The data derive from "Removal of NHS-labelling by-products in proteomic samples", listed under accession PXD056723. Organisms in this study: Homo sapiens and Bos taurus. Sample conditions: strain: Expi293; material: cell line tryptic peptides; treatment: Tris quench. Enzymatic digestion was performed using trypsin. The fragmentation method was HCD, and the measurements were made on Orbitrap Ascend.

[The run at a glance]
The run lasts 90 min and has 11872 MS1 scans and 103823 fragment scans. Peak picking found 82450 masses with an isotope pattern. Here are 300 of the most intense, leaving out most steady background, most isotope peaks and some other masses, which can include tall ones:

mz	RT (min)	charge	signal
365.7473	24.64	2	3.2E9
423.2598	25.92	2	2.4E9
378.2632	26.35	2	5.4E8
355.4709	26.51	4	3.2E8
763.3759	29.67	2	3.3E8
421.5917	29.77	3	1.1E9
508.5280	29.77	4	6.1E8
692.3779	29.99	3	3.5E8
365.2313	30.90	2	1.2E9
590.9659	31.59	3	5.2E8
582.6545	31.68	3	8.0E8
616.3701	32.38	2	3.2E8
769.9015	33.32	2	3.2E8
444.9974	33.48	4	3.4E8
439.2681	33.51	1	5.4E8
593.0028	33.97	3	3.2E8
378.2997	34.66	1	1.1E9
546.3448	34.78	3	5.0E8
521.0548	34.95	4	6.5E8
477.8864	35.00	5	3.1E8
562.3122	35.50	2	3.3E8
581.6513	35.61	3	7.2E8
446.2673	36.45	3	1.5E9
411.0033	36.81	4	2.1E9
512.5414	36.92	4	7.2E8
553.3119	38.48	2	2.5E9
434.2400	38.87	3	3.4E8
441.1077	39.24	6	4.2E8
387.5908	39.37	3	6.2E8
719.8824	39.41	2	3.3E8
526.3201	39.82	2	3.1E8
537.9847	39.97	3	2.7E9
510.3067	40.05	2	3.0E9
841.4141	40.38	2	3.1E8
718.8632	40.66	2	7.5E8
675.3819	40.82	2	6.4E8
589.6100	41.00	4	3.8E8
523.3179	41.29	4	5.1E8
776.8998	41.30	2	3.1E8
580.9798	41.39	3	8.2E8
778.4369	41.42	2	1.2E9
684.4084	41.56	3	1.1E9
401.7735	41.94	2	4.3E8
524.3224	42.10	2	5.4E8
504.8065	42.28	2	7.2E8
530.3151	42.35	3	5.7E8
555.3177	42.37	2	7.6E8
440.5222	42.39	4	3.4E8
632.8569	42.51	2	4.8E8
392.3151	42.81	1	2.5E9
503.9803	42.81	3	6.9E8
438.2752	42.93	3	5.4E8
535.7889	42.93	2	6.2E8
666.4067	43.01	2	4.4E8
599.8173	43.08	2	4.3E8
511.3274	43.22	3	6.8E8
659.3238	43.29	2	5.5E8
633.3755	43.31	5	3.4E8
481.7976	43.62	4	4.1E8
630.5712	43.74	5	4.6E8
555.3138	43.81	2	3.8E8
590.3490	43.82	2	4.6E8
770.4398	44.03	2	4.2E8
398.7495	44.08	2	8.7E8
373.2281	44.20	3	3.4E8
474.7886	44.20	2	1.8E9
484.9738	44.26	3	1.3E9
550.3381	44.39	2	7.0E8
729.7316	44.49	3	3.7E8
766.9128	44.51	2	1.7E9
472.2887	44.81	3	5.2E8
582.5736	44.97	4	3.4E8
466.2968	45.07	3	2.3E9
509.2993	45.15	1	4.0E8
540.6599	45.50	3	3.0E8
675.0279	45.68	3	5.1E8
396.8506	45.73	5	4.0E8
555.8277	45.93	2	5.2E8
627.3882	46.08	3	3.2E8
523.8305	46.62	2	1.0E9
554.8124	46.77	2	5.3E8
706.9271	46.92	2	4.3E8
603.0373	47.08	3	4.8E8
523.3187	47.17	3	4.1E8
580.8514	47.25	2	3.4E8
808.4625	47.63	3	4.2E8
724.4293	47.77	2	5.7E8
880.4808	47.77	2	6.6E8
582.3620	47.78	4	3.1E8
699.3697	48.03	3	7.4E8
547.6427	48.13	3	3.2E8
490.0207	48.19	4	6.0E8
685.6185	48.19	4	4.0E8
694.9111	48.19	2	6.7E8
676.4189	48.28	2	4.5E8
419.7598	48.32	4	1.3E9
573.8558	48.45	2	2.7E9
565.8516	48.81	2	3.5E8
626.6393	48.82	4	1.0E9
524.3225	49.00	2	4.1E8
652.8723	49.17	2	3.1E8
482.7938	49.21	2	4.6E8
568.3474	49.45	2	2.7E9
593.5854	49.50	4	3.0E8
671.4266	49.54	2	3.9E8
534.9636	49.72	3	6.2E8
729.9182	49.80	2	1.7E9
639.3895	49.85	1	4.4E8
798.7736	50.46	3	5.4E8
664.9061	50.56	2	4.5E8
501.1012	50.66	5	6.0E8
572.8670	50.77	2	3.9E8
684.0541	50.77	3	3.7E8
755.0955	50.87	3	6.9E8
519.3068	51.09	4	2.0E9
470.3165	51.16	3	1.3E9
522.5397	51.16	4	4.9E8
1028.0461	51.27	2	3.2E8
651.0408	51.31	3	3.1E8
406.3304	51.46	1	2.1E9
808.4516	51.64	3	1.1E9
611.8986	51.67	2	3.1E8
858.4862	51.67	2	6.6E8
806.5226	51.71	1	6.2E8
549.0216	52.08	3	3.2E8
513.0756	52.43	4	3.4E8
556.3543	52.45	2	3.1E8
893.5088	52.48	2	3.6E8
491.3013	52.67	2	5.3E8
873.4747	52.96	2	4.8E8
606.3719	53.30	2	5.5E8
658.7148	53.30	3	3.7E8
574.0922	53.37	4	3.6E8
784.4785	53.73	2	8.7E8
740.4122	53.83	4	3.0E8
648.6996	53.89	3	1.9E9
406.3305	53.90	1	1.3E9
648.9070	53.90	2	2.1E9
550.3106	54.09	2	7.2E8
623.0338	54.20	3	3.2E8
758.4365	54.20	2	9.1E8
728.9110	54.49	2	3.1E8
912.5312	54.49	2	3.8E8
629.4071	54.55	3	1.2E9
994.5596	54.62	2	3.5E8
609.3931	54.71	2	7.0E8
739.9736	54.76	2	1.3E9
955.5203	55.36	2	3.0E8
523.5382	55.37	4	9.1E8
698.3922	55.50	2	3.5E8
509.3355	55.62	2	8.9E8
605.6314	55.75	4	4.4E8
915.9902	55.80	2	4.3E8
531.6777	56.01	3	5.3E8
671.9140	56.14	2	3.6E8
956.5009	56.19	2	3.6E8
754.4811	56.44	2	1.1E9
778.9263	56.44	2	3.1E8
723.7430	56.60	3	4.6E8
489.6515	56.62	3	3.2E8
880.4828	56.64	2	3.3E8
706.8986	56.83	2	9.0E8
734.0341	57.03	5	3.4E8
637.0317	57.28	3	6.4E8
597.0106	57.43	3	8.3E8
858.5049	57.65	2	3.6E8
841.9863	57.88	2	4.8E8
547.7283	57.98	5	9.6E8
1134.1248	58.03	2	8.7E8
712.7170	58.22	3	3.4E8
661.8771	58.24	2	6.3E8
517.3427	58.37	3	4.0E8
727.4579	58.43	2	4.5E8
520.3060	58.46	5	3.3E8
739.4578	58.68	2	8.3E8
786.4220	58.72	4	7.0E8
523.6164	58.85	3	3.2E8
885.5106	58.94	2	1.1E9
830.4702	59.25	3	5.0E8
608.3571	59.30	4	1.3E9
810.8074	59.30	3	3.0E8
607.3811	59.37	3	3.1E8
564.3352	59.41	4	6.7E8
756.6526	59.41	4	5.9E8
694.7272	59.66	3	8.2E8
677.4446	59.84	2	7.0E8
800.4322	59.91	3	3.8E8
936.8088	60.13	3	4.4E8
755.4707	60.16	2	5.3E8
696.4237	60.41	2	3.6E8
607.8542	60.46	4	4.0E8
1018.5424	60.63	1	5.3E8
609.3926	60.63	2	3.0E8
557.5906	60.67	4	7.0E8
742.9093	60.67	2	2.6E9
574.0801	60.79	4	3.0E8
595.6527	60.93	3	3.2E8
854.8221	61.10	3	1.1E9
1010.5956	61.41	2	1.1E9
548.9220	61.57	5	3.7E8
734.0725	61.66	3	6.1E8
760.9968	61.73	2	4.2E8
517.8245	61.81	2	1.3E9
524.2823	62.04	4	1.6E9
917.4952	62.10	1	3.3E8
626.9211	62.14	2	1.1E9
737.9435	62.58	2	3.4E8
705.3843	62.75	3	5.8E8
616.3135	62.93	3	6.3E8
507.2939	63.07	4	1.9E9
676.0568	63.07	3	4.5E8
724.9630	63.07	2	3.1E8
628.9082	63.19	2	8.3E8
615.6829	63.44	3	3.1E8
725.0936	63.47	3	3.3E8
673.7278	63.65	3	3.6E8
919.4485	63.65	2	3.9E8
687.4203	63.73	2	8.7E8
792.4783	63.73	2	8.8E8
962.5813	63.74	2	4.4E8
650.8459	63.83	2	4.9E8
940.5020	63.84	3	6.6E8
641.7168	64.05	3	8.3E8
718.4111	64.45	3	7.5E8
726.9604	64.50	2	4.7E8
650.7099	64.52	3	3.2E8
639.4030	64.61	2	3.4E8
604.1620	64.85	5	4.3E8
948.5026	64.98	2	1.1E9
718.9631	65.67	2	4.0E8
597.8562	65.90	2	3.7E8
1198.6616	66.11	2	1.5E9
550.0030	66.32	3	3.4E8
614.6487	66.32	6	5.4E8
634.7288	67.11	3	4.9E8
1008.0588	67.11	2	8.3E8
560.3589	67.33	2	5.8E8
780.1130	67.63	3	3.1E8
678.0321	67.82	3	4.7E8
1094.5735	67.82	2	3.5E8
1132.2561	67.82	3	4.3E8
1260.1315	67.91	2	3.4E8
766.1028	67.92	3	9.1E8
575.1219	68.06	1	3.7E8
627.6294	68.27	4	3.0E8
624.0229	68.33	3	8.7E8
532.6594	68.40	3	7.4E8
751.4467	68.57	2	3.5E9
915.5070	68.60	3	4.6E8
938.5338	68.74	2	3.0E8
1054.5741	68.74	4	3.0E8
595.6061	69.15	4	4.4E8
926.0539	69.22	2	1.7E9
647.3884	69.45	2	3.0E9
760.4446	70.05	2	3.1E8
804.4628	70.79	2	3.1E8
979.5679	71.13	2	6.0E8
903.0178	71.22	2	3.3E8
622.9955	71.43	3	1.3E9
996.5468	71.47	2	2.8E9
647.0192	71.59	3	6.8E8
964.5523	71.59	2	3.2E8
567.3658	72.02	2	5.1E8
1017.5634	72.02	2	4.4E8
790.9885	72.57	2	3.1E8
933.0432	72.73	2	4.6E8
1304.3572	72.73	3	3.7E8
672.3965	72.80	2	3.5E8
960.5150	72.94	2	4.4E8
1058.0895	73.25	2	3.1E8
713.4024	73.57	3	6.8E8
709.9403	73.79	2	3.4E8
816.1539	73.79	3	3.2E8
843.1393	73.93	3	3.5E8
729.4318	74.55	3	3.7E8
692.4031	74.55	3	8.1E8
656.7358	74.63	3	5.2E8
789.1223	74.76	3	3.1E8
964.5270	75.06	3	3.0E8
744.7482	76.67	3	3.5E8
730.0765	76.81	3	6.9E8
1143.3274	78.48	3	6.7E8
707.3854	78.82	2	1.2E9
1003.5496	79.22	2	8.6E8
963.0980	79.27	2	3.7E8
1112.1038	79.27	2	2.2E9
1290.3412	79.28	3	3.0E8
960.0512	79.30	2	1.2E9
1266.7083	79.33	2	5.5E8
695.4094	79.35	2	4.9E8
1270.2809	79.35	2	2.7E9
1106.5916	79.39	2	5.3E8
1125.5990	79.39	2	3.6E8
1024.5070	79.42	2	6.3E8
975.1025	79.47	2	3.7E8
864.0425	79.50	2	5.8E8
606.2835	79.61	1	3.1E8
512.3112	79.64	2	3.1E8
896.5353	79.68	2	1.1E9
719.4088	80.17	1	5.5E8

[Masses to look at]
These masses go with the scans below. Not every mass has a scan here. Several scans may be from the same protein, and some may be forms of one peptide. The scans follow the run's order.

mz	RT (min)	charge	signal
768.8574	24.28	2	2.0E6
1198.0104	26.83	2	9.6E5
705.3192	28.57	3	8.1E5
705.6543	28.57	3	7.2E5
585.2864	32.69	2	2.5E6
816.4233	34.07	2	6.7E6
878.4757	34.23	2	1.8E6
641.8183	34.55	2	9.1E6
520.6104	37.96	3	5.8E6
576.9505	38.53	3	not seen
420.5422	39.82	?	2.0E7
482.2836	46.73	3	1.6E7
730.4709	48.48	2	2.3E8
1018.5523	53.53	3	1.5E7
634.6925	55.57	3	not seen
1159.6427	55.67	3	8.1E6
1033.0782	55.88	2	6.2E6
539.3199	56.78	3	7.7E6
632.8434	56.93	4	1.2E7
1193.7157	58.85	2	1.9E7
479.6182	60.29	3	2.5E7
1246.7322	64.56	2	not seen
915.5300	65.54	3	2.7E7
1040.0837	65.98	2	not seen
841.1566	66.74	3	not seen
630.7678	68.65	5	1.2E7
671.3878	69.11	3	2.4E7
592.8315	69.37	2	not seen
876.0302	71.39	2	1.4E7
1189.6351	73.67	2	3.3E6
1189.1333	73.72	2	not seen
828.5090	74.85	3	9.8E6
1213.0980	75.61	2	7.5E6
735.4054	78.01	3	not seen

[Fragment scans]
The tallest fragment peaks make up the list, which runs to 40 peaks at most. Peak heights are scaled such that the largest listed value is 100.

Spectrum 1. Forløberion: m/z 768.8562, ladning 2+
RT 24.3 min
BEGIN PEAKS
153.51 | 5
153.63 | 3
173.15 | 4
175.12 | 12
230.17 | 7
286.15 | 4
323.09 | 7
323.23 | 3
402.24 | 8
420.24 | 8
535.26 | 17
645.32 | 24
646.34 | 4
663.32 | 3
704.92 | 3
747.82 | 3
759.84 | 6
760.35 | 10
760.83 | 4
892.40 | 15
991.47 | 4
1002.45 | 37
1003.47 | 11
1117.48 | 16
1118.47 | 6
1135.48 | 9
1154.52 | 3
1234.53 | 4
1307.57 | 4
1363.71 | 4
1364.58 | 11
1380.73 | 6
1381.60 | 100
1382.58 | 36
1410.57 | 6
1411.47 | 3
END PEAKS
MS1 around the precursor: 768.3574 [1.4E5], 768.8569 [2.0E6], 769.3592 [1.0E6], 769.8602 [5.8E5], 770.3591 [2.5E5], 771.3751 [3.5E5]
Leading candidate: (+304.21)-DDGAGGDNEVQR
Assignment confidence: 0.99
Assignments: y1 = 175.12, y2-17 = 286.15, y3 = 402.24, b1 = 420.24, b2 = 535.26, y5 = 645.32, b4 = 663.32, precursor-18^2 = 759.84, y6 = 760.35, b7 = 892.40, y10 = 1002.45, y11 = 1117.48, b9 = 1135.48, b10 = 1234.53

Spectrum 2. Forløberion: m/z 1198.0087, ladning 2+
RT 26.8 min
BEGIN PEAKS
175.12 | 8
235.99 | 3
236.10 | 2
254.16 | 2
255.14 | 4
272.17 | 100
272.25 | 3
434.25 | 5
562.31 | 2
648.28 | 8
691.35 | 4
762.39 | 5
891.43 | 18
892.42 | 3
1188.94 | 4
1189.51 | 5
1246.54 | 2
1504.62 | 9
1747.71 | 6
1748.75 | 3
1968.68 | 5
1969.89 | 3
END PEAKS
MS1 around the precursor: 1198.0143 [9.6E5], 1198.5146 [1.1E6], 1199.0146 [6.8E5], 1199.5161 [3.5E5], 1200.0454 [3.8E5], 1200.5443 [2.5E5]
Leading candidate: (+304.21)-EQEAEPEEQEEDSSSDPR
Assignment confidence: 0.90
Assignments: y1 = 175.12, y2-18 = 254.16, y2-17 = 255.14, y2 = 272.17, b1 = 434.25, b2 = 562.31, y6 = 648.28, b3 = 691.35, b4 = 762.39, b5 = 891.43, precursor-17^2 = 1189.51, y13 = 1504.62, b12 = 1747.71

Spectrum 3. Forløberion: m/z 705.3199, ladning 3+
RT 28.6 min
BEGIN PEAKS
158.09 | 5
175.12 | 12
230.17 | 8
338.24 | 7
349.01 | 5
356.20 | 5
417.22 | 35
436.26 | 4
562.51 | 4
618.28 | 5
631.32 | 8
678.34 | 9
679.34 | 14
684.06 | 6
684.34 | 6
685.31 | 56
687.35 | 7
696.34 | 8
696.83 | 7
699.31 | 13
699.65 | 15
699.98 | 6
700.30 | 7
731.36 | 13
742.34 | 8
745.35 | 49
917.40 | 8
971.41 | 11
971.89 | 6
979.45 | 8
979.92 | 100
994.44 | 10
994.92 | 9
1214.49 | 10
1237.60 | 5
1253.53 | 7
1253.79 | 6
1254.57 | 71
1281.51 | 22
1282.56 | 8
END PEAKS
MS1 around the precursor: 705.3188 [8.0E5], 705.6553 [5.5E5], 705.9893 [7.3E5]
Leading candidate: (+304.21)-AREGDC(+57.02)GFGDGGPSGASGR
Assignment confidence: 0.90
Assignments: y1-17 = 158.09, y1 = 175.12, b5^2 = 417.22, y7 = 631.32, b10^2 = 685.31, precursor-18^3 = 699.31, precursor-17^3 = 699.65, b12^2 = 742.34, y9 = 745.35, y11 = 917.40, b9 = 1254.57, y14 = 1281.51

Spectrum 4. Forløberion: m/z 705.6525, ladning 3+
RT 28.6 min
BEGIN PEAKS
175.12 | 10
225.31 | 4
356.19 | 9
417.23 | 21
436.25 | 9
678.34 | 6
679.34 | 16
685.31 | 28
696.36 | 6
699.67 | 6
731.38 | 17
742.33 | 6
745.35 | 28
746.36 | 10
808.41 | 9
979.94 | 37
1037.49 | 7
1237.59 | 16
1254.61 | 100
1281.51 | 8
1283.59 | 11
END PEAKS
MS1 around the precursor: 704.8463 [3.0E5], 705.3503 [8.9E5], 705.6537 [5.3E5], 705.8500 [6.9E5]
Leading candidate: (+304.21)-AREGDC(+57.02)GFGDGGPSGASGR with an M+1 precursor
Assignment confidence: 0.60
Assignments: y1 = 175.12, b5^2 = 417.23, b10^2 = 685.31, b12^2 = 742.33, y9 = 745.35, y14 = 1281.51

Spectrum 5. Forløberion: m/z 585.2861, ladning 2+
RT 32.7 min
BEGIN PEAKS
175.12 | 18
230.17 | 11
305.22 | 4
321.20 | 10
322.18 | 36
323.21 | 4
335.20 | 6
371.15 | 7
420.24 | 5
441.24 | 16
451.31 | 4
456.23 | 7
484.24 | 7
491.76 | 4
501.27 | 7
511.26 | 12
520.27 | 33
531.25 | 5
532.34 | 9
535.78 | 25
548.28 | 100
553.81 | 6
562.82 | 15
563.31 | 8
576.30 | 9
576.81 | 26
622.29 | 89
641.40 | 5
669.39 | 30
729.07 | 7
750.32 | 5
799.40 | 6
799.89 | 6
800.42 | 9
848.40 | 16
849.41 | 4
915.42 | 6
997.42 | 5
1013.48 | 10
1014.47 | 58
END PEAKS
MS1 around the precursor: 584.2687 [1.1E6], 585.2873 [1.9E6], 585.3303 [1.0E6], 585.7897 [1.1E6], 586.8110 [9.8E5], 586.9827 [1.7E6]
Leading candidate: (+304.21)-DSDPEFR
Assignment confidence: 0.85
Assignments: y1 = 175.12, y2 = 322.18, b1 = 420.24, y4-17 = 531.25, y4 = 548.28, b3 = 622.29, y6 = 750.32, b5 = 848.40

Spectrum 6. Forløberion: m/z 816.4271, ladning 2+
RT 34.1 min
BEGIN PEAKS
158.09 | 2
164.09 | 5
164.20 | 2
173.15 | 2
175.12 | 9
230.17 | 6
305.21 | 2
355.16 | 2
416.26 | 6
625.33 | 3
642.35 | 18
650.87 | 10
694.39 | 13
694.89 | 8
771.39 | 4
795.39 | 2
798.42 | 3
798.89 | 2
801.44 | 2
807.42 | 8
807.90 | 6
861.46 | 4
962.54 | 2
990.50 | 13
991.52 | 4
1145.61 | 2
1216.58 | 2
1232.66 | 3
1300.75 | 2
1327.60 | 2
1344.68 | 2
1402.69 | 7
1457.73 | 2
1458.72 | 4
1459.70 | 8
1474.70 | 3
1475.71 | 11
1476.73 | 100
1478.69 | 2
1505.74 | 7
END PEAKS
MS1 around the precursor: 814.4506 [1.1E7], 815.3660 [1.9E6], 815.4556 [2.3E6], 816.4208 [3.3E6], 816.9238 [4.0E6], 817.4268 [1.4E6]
Leading candidate: (+304.21)-TEEMRQHQLR
Assignment confidence: 0.60
Assignments: y1-17 = 158.09, y1 = 175.12, tag ion = 305.21, y3 = 416.26, b4 = 795.39, precursor-18^2 = 807.42, precursor-17^2 = 807.90, b7 = 1216.58, b8-17 = 1327.60, b8 = 1344.68, b9 = 1457.73

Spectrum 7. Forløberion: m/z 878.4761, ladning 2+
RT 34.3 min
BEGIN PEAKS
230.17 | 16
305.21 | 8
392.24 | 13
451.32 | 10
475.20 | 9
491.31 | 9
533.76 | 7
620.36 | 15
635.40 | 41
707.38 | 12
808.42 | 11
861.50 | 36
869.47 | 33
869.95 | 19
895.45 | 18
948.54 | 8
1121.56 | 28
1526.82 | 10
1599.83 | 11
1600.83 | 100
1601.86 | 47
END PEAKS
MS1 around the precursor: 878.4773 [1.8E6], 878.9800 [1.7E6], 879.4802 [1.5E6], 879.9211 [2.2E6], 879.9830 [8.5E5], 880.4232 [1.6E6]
Leading candidate: (+304.21)-SVESTSPEPSK(+304.21)
Assignment confidence: 0.99
Assignments: tag ion = 305.21, b1 = 392.24, y1 = 451.32, b2 = 491.31, b3 = 620.36, y3 = 635.40, b4 = 707.38, y5 = 861.50, precursor-18^2 = 869.47, precursor-17^2 = 869.95, b6 = 895.45, y6 = 948.54, b8 = 1121.56

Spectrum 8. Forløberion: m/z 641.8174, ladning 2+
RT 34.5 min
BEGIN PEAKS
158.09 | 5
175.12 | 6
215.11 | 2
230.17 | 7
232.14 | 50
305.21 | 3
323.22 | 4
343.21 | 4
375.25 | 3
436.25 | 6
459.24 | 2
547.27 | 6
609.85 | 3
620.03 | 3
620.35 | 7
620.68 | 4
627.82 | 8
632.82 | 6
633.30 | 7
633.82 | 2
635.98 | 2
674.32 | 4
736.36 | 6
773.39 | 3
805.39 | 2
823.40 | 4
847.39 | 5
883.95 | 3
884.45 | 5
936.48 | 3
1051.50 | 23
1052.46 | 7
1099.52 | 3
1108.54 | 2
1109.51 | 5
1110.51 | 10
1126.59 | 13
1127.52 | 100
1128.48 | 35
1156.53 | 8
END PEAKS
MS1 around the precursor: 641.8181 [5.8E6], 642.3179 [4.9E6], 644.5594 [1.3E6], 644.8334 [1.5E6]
Leading candidate: (+304.21)-MNGESLDGR
Assignment confidence: 0.99
Assignments: y1-17 = 158.09, y1 = 175.12, y2-17 = 215.11, y2 = 232.14, tag ion = 305.21, b1 = 436.25, y5 = 547.27, precursor-18^2 = 632.82, precursor-17^2 = 633.30, b4 = 736.36, b5-18 = 805.39, b5 = 823.40, y8 = 847.39, b6 = 936.48, b7 = 1051.50, b8 = 1108.54

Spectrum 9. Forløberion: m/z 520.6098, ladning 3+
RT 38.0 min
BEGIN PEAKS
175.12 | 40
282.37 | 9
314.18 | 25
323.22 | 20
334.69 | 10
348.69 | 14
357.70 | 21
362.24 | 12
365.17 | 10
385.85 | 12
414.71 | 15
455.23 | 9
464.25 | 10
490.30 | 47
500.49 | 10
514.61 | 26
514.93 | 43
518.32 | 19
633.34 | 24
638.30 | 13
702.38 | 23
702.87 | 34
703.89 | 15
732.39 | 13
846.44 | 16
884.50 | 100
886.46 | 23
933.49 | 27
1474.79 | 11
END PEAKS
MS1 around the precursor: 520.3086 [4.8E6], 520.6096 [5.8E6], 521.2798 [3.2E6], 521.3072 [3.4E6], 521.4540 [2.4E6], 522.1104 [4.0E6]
Leading candidate: (+304.21)-GQHSNVDMLVR
Assignment confidence: 0.99
Assignments: y1 = 175.12, b3^2 = 314.18, b4-18^2 = 348.69, b4^2 = 357.70, b1 = 362.24, b5^2 = 414.71, b6^2 = 464.25, b2 = 490.30, precursor-18^3 = 514.61, precursor-17^3 = 514.93, y4 = 518.32, y5 = 633.34, y7 = 846.44, y8 = 933.49

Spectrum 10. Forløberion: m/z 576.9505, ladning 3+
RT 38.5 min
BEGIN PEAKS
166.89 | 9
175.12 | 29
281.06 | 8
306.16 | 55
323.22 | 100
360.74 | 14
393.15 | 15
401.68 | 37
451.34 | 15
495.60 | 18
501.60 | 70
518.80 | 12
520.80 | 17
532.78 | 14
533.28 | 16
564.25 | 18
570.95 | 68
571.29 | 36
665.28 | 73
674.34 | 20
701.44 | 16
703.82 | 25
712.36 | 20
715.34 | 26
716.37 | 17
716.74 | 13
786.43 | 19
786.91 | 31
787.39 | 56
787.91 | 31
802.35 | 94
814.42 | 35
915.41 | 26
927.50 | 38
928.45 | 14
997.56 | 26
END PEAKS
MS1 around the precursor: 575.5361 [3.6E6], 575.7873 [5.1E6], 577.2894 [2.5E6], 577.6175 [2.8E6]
Leading candidate: (+304.21)-Q(-17.03)DPSVLHTEEMR
Assignment confidence: 0.70
Assignments: y1 = 175.12, y2 = 306.16, y6^2 = 401.68, b7^2 = 532.78, y4 = 564.25, precursor-18^3 = 570.95, y5 = 665.28, b10^2 = 712.36, a5 = 786.43, y6 = 802.35, b5 = 814.42, b6 = 927.50

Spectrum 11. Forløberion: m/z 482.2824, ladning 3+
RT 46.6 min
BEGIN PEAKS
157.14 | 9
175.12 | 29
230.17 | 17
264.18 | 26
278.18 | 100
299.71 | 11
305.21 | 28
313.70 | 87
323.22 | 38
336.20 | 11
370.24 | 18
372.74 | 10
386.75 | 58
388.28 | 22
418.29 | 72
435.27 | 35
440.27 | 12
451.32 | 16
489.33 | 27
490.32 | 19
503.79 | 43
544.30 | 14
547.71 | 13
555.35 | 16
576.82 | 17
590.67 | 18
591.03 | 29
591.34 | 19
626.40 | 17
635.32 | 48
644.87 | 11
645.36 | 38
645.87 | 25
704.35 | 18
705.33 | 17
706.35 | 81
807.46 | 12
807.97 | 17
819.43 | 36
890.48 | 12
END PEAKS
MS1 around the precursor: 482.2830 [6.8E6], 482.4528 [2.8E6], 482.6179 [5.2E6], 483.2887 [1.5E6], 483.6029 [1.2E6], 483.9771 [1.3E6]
Leading candidate: (+304.21)-LHALAGFQQR
Assignment confidence: 0.90
Assignments: y1 = 175.12, b2^2 = 278.18, tag ion = 305.21, b3^2 = 313.70, b4^2 = 370.24, b1 = 418.29, b2 = 555.35, y5 = 635.32, y6 = 706.35, y7 = 819.43, y8 = 890.48

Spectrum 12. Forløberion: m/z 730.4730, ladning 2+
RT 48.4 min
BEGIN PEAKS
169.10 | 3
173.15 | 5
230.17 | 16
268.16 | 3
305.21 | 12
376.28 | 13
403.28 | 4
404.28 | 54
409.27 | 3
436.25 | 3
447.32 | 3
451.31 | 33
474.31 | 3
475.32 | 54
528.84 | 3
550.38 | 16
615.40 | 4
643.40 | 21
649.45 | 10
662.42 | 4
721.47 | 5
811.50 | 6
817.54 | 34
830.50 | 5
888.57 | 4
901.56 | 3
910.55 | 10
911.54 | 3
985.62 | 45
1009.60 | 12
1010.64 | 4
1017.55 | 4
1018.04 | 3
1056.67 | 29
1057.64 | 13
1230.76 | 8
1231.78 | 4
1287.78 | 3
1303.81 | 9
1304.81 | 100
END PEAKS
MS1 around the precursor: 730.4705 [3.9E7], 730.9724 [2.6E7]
Leading candidate: (+304.21)-VAPAPAVVK(+304.21)
Assignment confidence: 0.99
Assignments: internal-AP = 169.10, internal-PAV = 268.16, tag ion = 305.21, a1 = 376.28, b1 = 404.28, y5^2 = 409.27, a2 = 447.32, y1 = 451.31, b2 = 475.32, y8^2 = 528.84, y2 = 550.38, b4 = 643.40, y3 = 649.45, precursor-18^2 = 721.47, b6 = 811.50, y5 = 817.54, y6 = 888.57, b7 = 910.55, y7 = 985.62, y8 = 1056.67

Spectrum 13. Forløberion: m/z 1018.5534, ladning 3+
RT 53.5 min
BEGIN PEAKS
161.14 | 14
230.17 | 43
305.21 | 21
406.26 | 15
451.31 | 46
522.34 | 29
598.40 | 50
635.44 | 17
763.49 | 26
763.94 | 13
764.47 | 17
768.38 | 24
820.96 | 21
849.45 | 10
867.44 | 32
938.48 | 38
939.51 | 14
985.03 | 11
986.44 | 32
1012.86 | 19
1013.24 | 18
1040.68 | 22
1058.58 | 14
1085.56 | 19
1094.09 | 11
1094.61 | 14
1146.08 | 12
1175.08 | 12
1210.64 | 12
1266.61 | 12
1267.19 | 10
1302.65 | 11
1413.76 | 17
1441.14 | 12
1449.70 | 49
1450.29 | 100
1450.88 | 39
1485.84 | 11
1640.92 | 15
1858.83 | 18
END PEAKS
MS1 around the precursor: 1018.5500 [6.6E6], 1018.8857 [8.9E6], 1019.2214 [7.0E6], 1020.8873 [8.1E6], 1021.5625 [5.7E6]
Leading candidate: (+304.21)-TC(+57.02)TTVAFTQVNSEDK(+304.21)GALAK(+304.21)
Assignment confidence: 0.99
Assignments: tag ion = 305.21, b1 = 406.26, y1 = 451.31, y2 = 522.34, y6^2 = 598.40, y3 = 635.44, y5 = 763.49, y9^2 = 763.94, b4 = 768.38, y10^2 = 820.96, b5-18 = 849.45, b5 = 867.44, b6 = 938.48, precursor-17^3 = 1012.86, y14^2 = 1058.58, b7 = 1085.56, y15^2 = 1094.09, b15^2 = 1146.08, y10 = 1640.92, b14 = 1858.83

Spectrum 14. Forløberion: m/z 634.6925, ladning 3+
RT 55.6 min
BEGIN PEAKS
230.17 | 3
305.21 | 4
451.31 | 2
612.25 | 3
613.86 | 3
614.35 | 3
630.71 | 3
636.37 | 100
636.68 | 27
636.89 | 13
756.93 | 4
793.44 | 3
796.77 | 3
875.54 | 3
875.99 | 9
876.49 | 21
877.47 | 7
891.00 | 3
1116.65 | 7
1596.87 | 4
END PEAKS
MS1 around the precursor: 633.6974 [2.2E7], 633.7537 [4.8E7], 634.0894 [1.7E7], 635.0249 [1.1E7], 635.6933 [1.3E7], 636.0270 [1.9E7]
Leading candidate: unknown

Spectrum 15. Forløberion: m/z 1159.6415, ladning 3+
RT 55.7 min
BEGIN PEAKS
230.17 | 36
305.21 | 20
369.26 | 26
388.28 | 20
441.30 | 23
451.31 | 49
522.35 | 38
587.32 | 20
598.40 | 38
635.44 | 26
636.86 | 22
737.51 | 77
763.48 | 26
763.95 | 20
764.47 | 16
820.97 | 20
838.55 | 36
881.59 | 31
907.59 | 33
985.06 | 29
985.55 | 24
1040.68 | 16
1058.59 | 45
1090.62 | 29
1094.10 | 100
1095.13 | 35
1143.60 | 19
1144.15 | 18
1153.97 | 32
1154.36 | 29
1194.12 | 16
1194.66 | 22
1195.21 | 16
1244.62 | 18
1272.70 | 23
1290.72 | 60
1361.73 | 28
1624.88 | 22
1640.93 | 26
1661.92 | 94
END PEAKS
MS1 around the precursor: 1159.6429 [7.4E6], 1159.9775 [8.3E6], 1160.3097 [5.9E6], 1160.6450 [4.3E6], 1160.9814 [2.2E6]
Compared with scan 13, the neutral mass is about 423.26 Da heavier. The peaks in common include scan 13's y2, y3, y6^2, y9^2, y10, y10^2, y14^2 and y15^2. Shifted by that mass: scan 13's b5 to 1290.72 (b6 here).
Leading candidate: (+304.21)-K(+304.21)TC(+47.98)TTVAFTQVNSEDK(+304.21)GALAK(+304.21)
Assignment confidence: 0.85
Assignments: tag ion = 305.21, b1^2 = 369.26, y1 = 451.31, y2 = 522.35, b5-18^2 = 587.32, y6^2 = 598.40, y3 = 635.44, b6-18^2 = 636.86, b1 = 737.51, y9^2 = 763.95, y10^2 = 820.97, b2 = 838.55, y13^2 = 985.06, y14^2 = 1058.59, b4 = 1090.62, y15^2 = 1094.10, precursor-17^3 = 1153.97, b6-18 = 1272.70, b6 = 1290.72, y20-18^2 = 1361.73, y10 = 1640.93

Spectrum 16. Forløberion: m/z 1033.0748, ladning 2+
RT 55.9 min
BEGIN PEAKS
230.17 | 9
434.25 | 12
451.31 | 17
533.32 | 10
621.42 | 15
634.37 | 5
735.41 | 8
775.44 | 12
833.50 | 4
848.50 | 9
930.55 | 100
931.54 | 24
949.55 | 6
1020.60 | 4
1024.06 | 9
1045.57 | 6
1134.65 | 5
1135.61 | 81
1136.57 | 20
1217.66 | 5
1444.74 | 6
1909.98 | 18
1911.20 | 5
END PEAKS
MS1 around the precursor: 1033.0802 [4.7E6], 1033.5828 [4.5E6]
Leading candidate: (+304.21)-EVTTLTADPPDGIK(+304.21)
Assignment confidence: 0.99
Assignments: b1 = 434.25, y1 = 451.31, b2 = 533.32, y3 = 621.42, b3 = 634.37, b4 = 735.41, y5 = 833.50, b5 = 848.50, y6 = 930.55, b6-18 = 931.54, b6 = 949.55, y7 = 1045.57, b8 = 1135.61, y9 = 1217.66, b11 = 1444.74

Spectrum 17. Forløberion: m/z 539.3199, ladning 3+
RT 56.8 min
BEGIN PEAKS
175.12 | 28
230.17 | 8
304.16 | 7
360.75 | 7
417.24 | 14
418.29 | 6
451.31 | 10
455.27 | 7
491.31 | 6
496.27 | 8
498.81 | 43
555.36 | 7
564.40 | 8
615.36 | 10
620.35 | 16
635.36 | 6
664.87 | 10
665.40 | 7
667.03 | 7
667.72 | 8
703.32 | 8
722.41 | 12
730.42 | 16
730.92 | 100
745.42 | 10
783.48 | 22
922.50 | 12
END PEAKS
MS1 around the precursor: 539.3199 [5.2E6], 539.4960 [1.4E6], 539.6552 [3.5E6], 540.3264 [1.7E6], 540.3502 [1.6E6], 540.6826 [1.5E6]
Leading candidate: (+304.21)-SVEGRPLWVLR
Assignment confidence: 0.98
Assignments: y1 = 175.12, b5^2 = 417.24, b2 = 491.31, y8^2 = 498.81, b8^2 = 615.36, b3 = 620.35, b9^2 = 664.87, y6 = 783.48

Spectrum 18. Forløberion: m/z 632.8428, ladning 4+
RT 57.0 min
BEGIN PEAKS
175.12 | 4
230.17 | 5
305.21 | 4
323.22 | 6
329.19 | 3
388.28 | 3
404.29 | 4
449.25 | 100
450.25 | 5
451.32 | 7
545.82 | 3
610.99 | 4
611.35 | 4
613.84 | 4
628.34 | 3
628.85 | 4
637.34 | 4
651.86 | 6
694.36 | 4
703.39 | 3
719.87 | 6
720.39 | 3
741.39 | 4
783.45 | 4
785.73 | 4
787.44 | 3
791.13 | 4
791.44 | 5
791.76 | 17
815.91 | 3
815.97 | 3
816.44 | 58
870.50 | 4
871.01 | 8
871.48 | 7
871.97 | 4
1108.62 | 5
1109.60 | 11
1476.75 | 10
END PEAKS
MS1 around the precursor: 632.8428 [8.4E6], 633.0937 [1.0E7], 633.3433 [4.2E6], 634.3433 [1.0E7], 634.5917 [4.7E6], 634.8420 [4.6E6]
Leading candidate: (+304.21)-VLMATNRPDTLDPALMRPGR
Assignment confidence: 0.90
Assignments: y1 = 175.12, tag ion = 305.21, y3 = 329.19, b1 = 404.29, y8^2 = 449.25, b7^2 = 545.82, y11^2 = 613.84, precursor-18^4 = 628.34, b9^2 = 651.86, y13^2 = 719.87, b12^2 = 816.44

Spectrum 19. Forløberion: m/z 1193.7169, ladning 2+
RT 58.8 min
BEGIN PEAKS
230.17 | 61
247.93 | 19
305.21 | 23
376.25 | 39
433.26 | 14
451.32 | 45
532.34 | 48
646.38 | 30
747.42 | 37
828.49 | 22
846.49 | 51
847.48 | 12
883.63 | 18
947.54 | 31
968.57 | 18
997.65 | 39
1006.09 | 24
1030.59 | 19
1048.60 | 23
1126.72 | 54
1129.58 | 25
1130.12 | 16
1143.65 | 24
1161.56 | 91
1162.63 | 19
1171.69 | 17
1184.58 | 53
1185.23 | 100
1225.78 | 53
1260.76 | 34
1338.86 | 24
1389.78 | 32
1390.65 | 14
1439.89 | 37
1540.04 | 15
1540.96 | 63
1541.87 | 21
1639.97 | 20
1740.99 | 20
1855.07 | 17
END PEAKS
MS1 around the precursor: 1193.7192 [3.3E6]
Leading candidate: (+304.21)-AGVNTVTTLVENK(+304.21)K(+304.21)
Assignment confidence: 0.99
Assignments: tag ion = 305.21, b1 = 376.25, y1 = 451.32, b3 = 532.34, b4 = 646.38, b5 = 747.42, b6-18 = 828.49, b6 = 846.49, y2 = 883.63, b7 = 947.54, b13^2 = 968.57, y3 = 997.65, y13^2 = 1006.09, b8-18 = 1030.59, b8 = 1048.60, y4 = 1126.72, b9-18 = 1143.65, precursor-17^2 = 1185.23, y5 = 1225.78, b10 = 1260.76, y6 = 1338.86, b11 = 1389.78, y7 = 1439.89, y8 = 1540.96

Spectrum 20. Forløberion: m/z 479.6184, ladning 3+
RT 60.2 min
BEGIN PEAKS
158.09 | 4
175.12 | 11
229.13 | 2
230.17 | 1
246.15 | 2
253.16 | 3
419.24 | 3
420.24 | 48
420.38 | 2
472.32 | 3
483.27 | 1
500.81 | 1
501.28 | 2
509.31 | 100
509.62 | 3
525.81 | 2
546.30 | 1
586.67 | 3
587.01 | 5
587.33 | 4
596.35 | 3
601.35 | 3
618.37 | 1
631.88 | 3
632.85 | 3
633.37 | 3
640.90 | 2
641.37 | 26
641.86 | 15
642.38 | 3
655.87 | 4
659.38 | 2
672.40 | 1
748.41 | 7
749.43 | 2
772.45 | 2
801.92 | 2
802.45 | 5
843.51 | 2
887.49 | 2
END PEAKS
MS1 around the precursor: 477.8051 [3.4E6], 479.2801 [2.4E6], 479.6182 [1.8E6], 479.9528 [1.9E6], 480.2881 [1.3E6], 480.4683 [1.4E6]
Leading candidate: (+304.21)-DIRFELLAR
Assignment confidence: 0.99
Assignments: y1-17 = 158.09, y1 = 175.12, y2-17 = 229.13, y2 = 246.15, b1 = 420.24, y4 = 472.32, b5^2 = 483.27, y8^2 = 509.31, b7^2 = 596.35, y5 = 601.35, b8^2 = 631.88, b3-17 = 672.40, y7-17 = 887.49

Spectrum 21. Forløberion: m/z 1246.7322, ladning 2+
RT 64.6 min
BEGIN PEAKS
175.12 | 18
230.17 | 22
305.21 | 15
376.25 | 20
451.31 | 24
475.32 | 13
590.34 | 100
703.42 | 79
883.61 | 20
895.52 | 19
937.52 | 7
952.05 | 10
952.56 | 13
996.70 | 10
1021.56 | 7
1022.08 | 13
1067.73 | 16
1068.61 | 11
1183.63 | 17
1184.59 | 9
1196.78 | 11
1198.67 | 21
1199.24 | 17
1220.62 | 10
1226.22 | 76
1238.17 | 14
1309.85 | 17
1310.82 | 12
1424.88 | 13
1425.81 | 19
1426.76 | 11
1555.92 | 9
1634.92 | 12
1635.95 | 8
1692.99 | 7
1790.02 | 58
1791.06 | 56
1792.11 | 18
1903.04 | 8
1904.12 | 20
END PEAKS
Leading candidate: (+304.21)-AVDIPHMDIEALK(+304.21)K(+304.21)
Assignment confidence: 0.99
Assignments: tag ion = 305.21, b1 = 376.25, y1 = 451.31, b2 = 475.32, b3 = 590.34, b4 = 703.42, y2 = 883.61, y10^2 = 895.52, b6 = 937.52, y11^2 = 952.05, y3 = 996.70, y4 = 1067.73, y5 = 1196.78, y6 = 1309.85, y7 = 1424.88, y8 = 1555.92, y9 = 1692.99, y10 = 1790.02

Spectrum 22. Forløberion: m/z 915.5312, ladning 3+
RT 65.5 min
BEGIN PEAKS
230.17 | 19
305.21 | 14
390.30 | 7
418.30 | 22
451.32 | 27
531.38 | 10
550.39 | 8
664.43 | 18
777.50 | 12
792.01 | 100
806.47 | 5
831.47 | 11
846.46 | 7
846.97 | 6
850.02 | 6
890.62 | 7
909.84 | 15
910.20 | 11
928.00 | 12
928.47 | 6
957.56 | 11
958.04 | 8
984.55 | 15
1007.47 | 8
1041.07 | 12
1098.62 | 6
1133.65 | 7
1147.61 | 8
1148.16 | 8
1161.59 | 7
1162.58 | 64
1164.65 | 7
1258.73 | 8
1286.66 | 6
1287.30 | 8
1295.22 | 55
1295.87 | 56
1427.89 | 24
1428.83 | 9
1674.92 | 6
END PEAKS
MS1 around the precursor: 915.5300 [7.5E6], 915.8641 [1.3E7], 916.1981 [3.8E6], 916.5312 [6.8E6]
Leading candidate: (+304.21)-IINADSEDPK(+304.21)YIINVK(+304.21)
Assignment confidence: 0.99
Assignments: tag ion = 305.21, a1 = 390.30, b1 = 418.30, y1 = 451.32, b2 = 531.38, y2 = 550.39, y3 = 664.43, y8^2 = 792.01, b11^2 = 928.00, y11^2 = 957.56, b12^2 = 984.55, b8 = 1162.58, b10-17 = 1674.92

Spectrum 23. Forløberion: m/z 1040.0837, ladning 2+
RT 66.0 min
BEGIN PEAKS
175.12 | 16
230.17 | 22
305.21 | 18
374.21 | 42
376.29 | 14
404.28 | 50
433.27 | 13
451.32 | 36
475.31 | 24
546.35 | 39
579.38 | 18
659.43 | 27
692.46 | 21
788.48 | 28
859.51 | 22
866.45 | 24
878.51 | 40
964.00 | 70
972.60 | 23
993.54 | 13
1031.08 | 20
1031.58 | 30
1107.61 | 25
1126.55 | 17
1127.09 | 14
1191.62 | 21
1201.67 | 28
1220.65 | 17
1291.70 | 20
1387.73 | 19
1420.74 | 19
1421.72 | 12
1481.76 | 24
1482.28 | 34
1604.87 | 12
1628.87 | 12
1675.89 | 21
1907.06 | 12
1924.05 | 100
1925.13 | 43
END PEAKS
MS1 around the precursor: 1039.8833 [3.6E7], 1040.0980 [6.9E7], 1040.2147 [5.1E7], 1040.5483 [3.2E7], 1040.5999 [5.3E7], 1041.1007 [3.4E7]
Leading candidate: (+304.21)-VAAIEALNDGELQK(+304.21)
Assignment confidence: 0.90
Assignments: tag ion = 305.21, a1 = 376.29, b1 = 404.28, y1 = 451.32, b2 = 475.31, b3 = 546.35, y2 = 579.38, b4 = 659.43, y3 = 692.46, b5 = 788.48, b6 = 859.51, y5 = 878.51, b7 = 972.60, y6 = 993.54, precursor-18^2 = 1031.08, precursor-17^2 = 1031.58, y7 = 1107.61, b9 = 1201.67, y8 = 1220.65, y9 = 1291.70, b11 = 1387.73, y10 = 1420.74, y12 = 1604.87, b13 = 1628.87, y13 = 1675.89

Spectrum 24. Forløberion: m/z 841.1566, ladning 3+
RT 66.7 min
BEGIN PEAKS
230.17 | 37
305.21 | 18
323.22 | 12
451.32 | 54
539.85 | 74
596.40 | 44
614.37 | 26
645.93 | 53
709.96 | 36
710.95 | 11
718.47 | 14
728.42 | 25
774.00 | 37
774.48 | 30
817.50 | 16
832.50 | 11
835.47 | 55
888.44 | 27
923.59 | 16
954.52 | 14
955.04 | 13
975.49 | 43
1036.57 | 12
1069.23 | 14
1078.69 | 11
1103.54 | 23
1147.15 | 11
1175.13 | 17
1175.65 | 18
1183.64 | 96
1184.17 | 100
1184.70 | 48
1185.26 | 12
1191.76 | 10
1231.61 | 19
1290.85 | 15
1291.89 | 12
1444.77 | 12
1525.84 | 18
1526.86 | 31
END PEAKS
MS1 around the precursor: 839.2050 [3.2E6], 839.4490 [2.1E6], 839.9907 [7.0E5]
Leading candidate: (+304.21)-K(+304.21)LLDLVQQSC(+57.02)NYK(+304.21)
Assignment confidence: 0.99
Assignments: tag ion = 305.21, y1 = 451.32, b4^2 = 539.85, b5^2 = 596.40, y2 = 614.37, b6^2 = 645.93, b7^2 = 709.96, y3 = 728.42, b8^2 = 774.00, b9^2 = 817.50, precursor-17^3 = 835.47, y4 = 888.44, y5 = 975.49, b4 = 1078.69, y6 = 1103.54, y7 = 1231.61, b6 = 1290.85

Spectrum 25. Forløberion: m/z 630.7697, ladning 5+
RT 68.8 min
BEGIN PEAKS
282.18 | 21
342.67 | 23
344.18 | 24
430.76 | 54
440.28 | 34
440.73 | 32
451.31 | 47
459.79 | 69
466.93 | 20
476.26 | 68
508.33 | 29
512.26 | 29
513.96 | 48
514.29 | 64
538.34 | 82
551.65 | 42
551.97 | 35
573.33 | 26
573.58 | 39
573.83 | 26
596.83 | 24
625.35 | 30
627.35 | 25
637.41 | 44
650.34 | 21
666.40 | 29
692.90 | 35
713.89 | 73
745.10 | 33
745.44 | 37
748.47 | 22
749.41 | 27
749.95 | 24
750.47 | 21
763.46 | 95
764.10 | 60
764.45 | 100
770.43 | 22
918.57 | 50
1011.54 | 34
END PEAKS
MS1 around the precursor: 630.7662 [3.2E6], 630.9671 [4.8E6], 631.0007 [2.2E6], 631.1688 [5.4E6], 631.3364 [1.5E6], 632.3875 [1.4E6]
Leading candidate: (+304.21)-FVNLGIEPPK(+304.21)GVLLFGPPGTGK(+304.21)
Assignment confidence: 0.60
Assignments: y6^2 = 430.76, y1 = 451.31, y2 = 508.33, y4 = 666.40, y5-18 = 745.44, y5 = 763.46

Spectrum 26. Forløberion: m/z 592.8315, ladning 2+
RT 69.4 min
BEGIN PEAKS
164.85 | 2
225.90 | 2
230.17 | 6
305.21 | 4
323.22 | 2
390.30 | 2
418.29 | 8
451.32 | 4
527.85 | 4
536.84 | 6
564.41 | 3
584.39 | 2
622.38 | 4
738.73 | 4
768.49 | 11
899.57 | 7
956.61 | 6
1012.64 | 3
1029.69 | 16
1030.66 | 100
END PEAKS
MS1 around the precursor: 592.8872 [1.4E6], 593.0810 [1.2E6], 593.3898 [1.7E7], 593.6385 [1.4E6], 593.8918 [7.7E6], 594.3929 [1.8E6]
Leading candidate: unassigned

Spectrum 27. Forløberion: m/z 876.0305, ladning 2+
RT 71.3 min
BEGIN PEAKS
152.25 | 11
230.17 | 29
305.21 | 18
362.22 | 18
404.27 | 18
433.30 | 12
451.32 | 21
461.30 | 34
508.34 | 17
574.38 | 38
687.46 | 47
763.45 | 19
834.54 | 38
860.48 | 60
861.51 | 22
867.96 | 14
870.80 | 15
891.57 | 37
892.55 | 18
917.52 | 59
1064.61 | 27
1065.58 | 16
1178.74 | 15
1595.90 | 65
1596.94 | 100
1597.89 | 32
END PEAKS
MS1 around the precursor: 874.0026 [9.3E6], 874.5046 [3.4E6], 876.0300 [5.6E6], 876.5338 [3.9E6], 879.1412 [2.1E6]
Leading candidate: (+304.21)-GVLLFGPPGTGK(+304.21)
Assignment confidence: 0.99
Assignments: tag ion = 305.21, a2 = 433.30, y1 = 451.32, b2 = 461.30, y2 = 508.34, b3 = 574.38, b4 = 687.46, y5 = 763.45, b5 = 834.54, b6 = 891.57, y7 = 917.52, y8 = 1064.61

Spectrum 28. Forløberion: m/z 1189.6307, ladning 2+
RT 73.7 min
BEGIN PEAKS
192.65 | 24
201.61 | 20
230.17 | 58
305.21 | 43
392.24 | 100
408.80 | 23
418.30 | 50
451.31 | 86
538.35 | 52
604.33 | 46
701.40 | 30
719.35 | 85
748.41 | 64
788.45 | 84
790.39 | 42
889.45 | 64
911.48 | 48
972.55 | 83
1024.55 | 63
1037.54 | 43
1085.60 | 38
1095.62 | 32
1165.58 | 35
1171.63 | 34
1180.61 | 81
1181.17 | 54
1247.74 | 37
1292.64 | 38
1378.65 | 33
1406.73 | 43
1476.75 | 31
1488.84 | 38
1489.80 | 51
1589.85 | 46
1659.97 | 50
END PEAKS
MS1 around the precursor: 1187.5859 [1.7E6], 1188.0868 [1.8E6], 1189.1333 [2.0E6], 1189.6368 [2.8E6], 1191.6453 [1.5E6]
Leading candidate: (+304.21)-SPDDAVFQQIALSYSK(+304.21) with an M+1 precursor
Assignment confidence: 0.85
Assignments: tag ion = 305.21, b1 = 392.24, y1 = 451.31, y2 = 538.35, b3 = 604.33, y3 = 701.40, b4 = 719.35, y4 = 788.45, b5 = 790.39, b6 = 889.45, y6 = 972.55, precursor-17^2 = 1180.61, b9 = 1292.64, b11 = 1476.75, y10 = 1488.84, b12 = 1589.85

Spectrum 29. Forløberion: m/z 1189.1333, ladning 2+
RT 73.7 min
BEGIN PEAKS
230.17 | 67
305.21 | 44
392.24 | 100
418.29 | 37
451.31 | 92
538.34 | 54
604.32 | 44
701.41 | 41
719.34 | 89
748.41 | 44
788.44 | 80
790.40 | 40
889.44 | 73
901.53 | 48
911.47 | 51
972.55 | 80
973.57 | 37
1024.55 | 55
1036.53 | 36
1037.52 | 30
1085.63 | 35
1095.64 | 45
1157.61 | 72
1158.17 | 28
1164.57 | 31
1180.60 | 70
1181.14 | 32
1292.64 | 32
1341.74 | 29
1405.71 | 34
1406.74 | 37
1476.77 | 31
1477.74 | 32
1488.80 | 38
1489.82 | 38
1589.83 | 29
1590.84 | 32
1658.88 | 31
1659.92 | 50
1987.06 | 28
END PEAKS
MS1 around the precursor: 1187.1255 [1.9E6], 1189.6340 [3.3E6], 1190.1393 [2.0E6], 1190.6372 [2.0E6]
Leading candidate: (+304.21)-SPDDAVFQQIALSYSK(+304.21)
Assignment confidence: 0.99
Assignments: tag ion = 305.21, b1 = 392.24, y1 = 451.31, y2 = 538.34, b3 = 604.32, y3 = 701.41, b4 = 719.34, y4 = 788.44, b5 = 790.40, b6 = 889.44, y5 = 901.53, y6 = 972.55, b7 = 1036.53, y7 = 1085.63, b8 = 1164.57, b9 = 1292.64, y9 = 1341.74, b10 = 1405.71, b11 = 1476.77, y10 = 1488.80, b12 = 1589.83, b12 13C = 1590.84, b13-18 = 1658.88

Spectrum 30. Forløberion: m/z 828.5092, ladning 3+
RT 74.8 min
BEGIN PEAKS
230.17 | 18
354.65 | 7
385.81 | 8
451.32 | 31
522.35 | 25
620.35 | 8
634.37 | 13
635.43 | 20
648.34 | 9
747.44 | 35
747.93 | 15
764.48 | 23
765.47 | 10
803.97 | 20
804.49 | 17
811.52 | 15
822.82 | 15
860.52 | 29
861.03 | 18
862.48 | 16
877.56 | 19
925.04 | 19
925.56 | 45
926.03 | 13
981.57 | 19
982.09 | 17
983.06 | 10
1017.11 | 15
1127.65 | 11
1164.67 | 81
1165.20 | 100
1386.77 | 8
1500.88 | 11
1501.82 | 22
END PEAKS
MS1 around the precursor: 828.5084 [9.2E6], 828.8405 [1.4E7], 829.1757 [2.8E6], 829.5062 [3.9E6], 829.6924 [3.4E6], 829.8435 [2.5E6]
Leading candidate: (+304.21)-LTDLDK(+304.21)AQLLEIAK(+304.21)
Assignment confidence: 0.99
Assignments: y1 = 451.32, y2 = 522.35, b3 = 634.37, y3 = 635.43, b4 = 747.44, y4 = 764.48, b9^2 = 803.97, y9^2 = 811.52, precursor-17^3 = 822.82, b10^2 = 860.52, b5 = 862.48, y5 = 877.56, b11^2 = 925.04, b12^2 = 981.57, b13^2 = 1017.11

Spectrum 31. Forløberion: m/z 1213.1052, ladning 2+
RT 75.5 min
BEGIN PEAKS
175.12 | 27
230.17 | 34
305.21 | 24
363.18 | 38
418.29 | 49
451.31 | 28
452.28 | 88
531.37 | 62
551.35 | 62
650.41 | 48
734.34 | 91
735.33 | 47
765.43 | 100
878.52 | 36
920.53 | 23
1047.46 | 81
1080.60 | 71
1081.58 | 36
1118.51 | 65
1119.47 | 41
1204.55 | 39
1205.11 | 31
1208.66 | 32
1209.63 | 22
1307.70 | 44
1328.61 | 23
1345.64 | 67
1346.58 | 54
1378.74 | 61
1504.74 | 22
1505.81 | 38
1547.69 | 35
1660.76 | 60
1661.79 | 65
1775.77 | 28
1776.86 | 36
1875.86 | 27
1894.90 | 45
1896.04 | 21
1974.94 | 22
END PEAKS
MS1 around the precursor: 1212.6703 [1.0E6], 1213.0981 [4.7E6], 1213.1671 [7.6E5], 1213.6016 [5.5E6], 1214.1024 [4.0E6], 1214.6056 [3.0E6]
Leading candidate: (+304.21)-FVVDLSDQVAPTDIEEGMR
Assignment confidence: 0.99
Assignments: y1 = 175.12, tag ion = 305.21, y3 = 363.18, b1 = 452.28, b2 = 551.35, b3 = 650.41, y6 = 734.34, b4 = 765.43, b5 = 878.52, y9 = 1047.46, b7 = 1080.60, y10 = 1118.51, b8 = 1208.66, b9 = 1307.70, y12-17 = 1328.61, y12 = 1345.64, b10 = 1378.74, y14 = 1547.69, y15 = 1660.76, y16 = 1775.77

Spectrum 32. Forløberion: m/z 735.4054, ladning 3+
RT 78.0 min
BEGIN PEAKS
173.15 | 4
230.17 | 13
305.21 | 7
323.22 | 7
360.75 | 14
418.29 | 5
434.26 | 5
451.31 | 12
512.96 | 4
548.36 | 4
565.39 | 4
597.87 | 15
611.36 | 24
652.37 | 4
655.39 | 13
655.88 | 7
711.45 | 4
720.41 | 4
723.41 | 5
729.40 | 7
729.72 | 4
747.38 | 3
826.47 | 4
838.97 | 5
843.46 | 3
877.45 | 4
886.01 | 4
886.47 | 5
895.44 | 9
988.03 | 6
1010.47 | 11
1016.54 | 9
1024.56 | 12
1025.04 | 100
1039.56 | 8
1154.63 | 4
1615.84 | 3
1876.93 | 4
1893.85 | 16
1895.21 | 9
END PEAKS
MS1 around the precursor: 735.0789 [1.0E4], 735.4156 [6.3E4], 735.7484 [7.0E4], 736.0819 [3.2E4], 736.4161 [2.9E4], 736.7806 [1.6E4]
Leading candidate: (+304.21)-EAFAGDDVIRDFLK(+304.21)
Assignment confidence: 0.99
Assignments: tag ion = 305.21, b1 = 434.26, y1 = 451.31, y7^2 = 597.87, b3 = 652.37, y8^2 = 655.39, b4 = 723.41, precursor-18^3 = 729.40, b11^2 = 747.38, b13^2 = 877.45, b6 = 895.44, b7 = 1010.47

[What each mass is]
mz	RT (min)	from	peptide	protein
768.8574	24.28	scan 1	(+304.21)-DDGAGGDNEVQR	PSMC2
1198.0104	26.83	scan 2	(+304.21)-EQEAEPEEQEEDSSSDPR	MFAP1
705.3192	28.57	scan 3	(+304.21)-AREGDC(+57.02)GFGDGGPSGASGR	CPD
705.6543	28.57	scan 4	(+304.21)-AREGDC(+57.02)GFGDGGPSGASGR with an M+1 precursor (uncertain)	CPD, if the peptide is right
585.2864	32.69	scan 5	(+304.21)-DSDPEFR	PANK4
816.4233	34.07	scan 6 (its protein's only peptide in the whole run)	(+304.21)-TEEMRQHQLR (uncertain)	CXHXorf58, if the peptide is right (rests on one peptide)
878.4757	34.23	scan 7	(+304.21)-SVESTSPEPSK(+304.21)	SON
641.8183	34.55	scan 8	(+304.21)-MNGESLDGR	RBM3
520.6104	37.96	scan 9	(+304.21)-GQHSNVDMLVR	PANK4
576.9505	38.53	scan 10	(+304.21)-Q(-17.03)DPSVLHTEEMR (uncertain)	ST13 (or a close relative), if the peptide is right
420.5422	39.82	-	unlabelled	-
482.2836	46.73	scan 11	(+304.21)-LHALAGFQQR	NSUN5 (or a close relative)
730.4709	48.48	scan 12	(+304.21)-VAPAPAVVK(+304.21)	RPL7A
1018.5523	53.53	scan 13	(+304.21)-TC(+57.02)TTVAFTQVNSEDK(+304.21)GALAK(+304.21)	RPL7A
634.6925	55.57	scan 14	unlabelled	-
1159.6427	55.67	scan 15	(+304.21)-K(+304.21)TC(+47.98)TTVAFTQVNSEDK(+304.21)GALAK(+304.21)	RPL7A
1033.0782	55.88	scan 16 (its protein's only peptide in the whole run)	(+304.21)-EVTTLTADPPDGIK(+304.21)	UBE2S (rests on one peptide)
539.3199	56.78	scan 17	(+304.21)-SVEGRPLWVLR	CPD
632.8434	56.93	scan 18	(+304.21)-VLMATNRPDTLDPALMRPGR	PSMC2
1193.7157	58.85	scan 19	(+304.21)-AGVNTVTTLVENK(+304.21)K(+304.21)	RPL7A
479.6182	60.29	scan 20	(+304.21)-DIRFELLAR	PSMC2
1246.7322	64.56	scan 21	(+304.21)-AVDIPHMDIEALK(+304.21)K(+304.21)	RPL10A
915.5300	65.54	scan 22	(+304.21)-IINADSEDPK(+304.21)YIINVK(+304.21)	PSMC2
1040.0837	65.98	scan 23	(+304.21)-VAAIEALNDGELQK(+304.21)	ST13 (or a close relative)
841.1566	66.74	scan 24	(+304.21)-K(+304.21)LLDLVQQSC(+57.02)NYK(+304.21)	SNU13
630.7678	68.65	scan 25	(+304.21)-FVNLGIEPPK(+304.21)GVLLFGPPGTGK(+304.21) (uncertain)	PSMC2, if the peptide is right
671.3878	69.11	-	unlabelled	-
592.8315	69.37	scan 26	unlabelled	-
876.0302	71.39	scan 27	(+304.21)-GVLLFGPPGTGK(+304.21)	PSMC2
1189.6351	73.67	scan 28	(+304.21)-SPDDAVFQQIALSYSK(+304.21) with an M+1 precursor	CPD
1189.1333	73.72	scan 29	(+304.21)-SPDDAVFQQIALSYSK(+304.21)	CPD
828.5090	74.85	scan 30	(+304.21)-LTDLDK(+304.21)AQLLEIAK(+304.21)	SON
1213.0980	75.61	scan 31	(+304.21)-FVVDLSDQVAPTDIEEGMR	PSMC2
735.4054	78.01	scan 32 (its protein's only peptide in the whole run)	(+304.21)-EAFAGDDVIRDFLK(+304.21)	UTP14A (or a close relative) (rests on one peptide)

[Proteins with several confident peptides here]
- Scans 1, 18, 20, 22, 27 and 31: 6 peptides of 26S proteasome regulatory subunit 7 (PSMC2, P35998). These scans cover residues 101-116, 121-139, 211-222, 286-297, 317-336 and 367-375 of its 433 residues. Scan 25 may belong here too.
- Scans 3, 17, 28 and 29: 3 peptides of Carboxypeptidase D (CPD, O75976). These scans cover residues 88-98, 190-208 and 694-709 of its 1380 residues. Scan 4 may belong here too.
- Scans 5 and 9: 2 peptides of 4'-phosphopantetheine phosphatase (PANK4, Q9NVE7). These scans cover residues 172-178 and 245-255 of its 773 residues.
- Scans 7 and 30: 2 peptides of Protein SON (SON, P18583). These scans cover residues 278-288 and 2050-2063 of its 2426 residues.
- Scans 12, 13, 15 and 19: 4 peptides of Large ribosomal subunit protein eL8 (RPL7A, P62424). These scans cover residues 12-20, 138-151 and 197-217 of its 266 residues.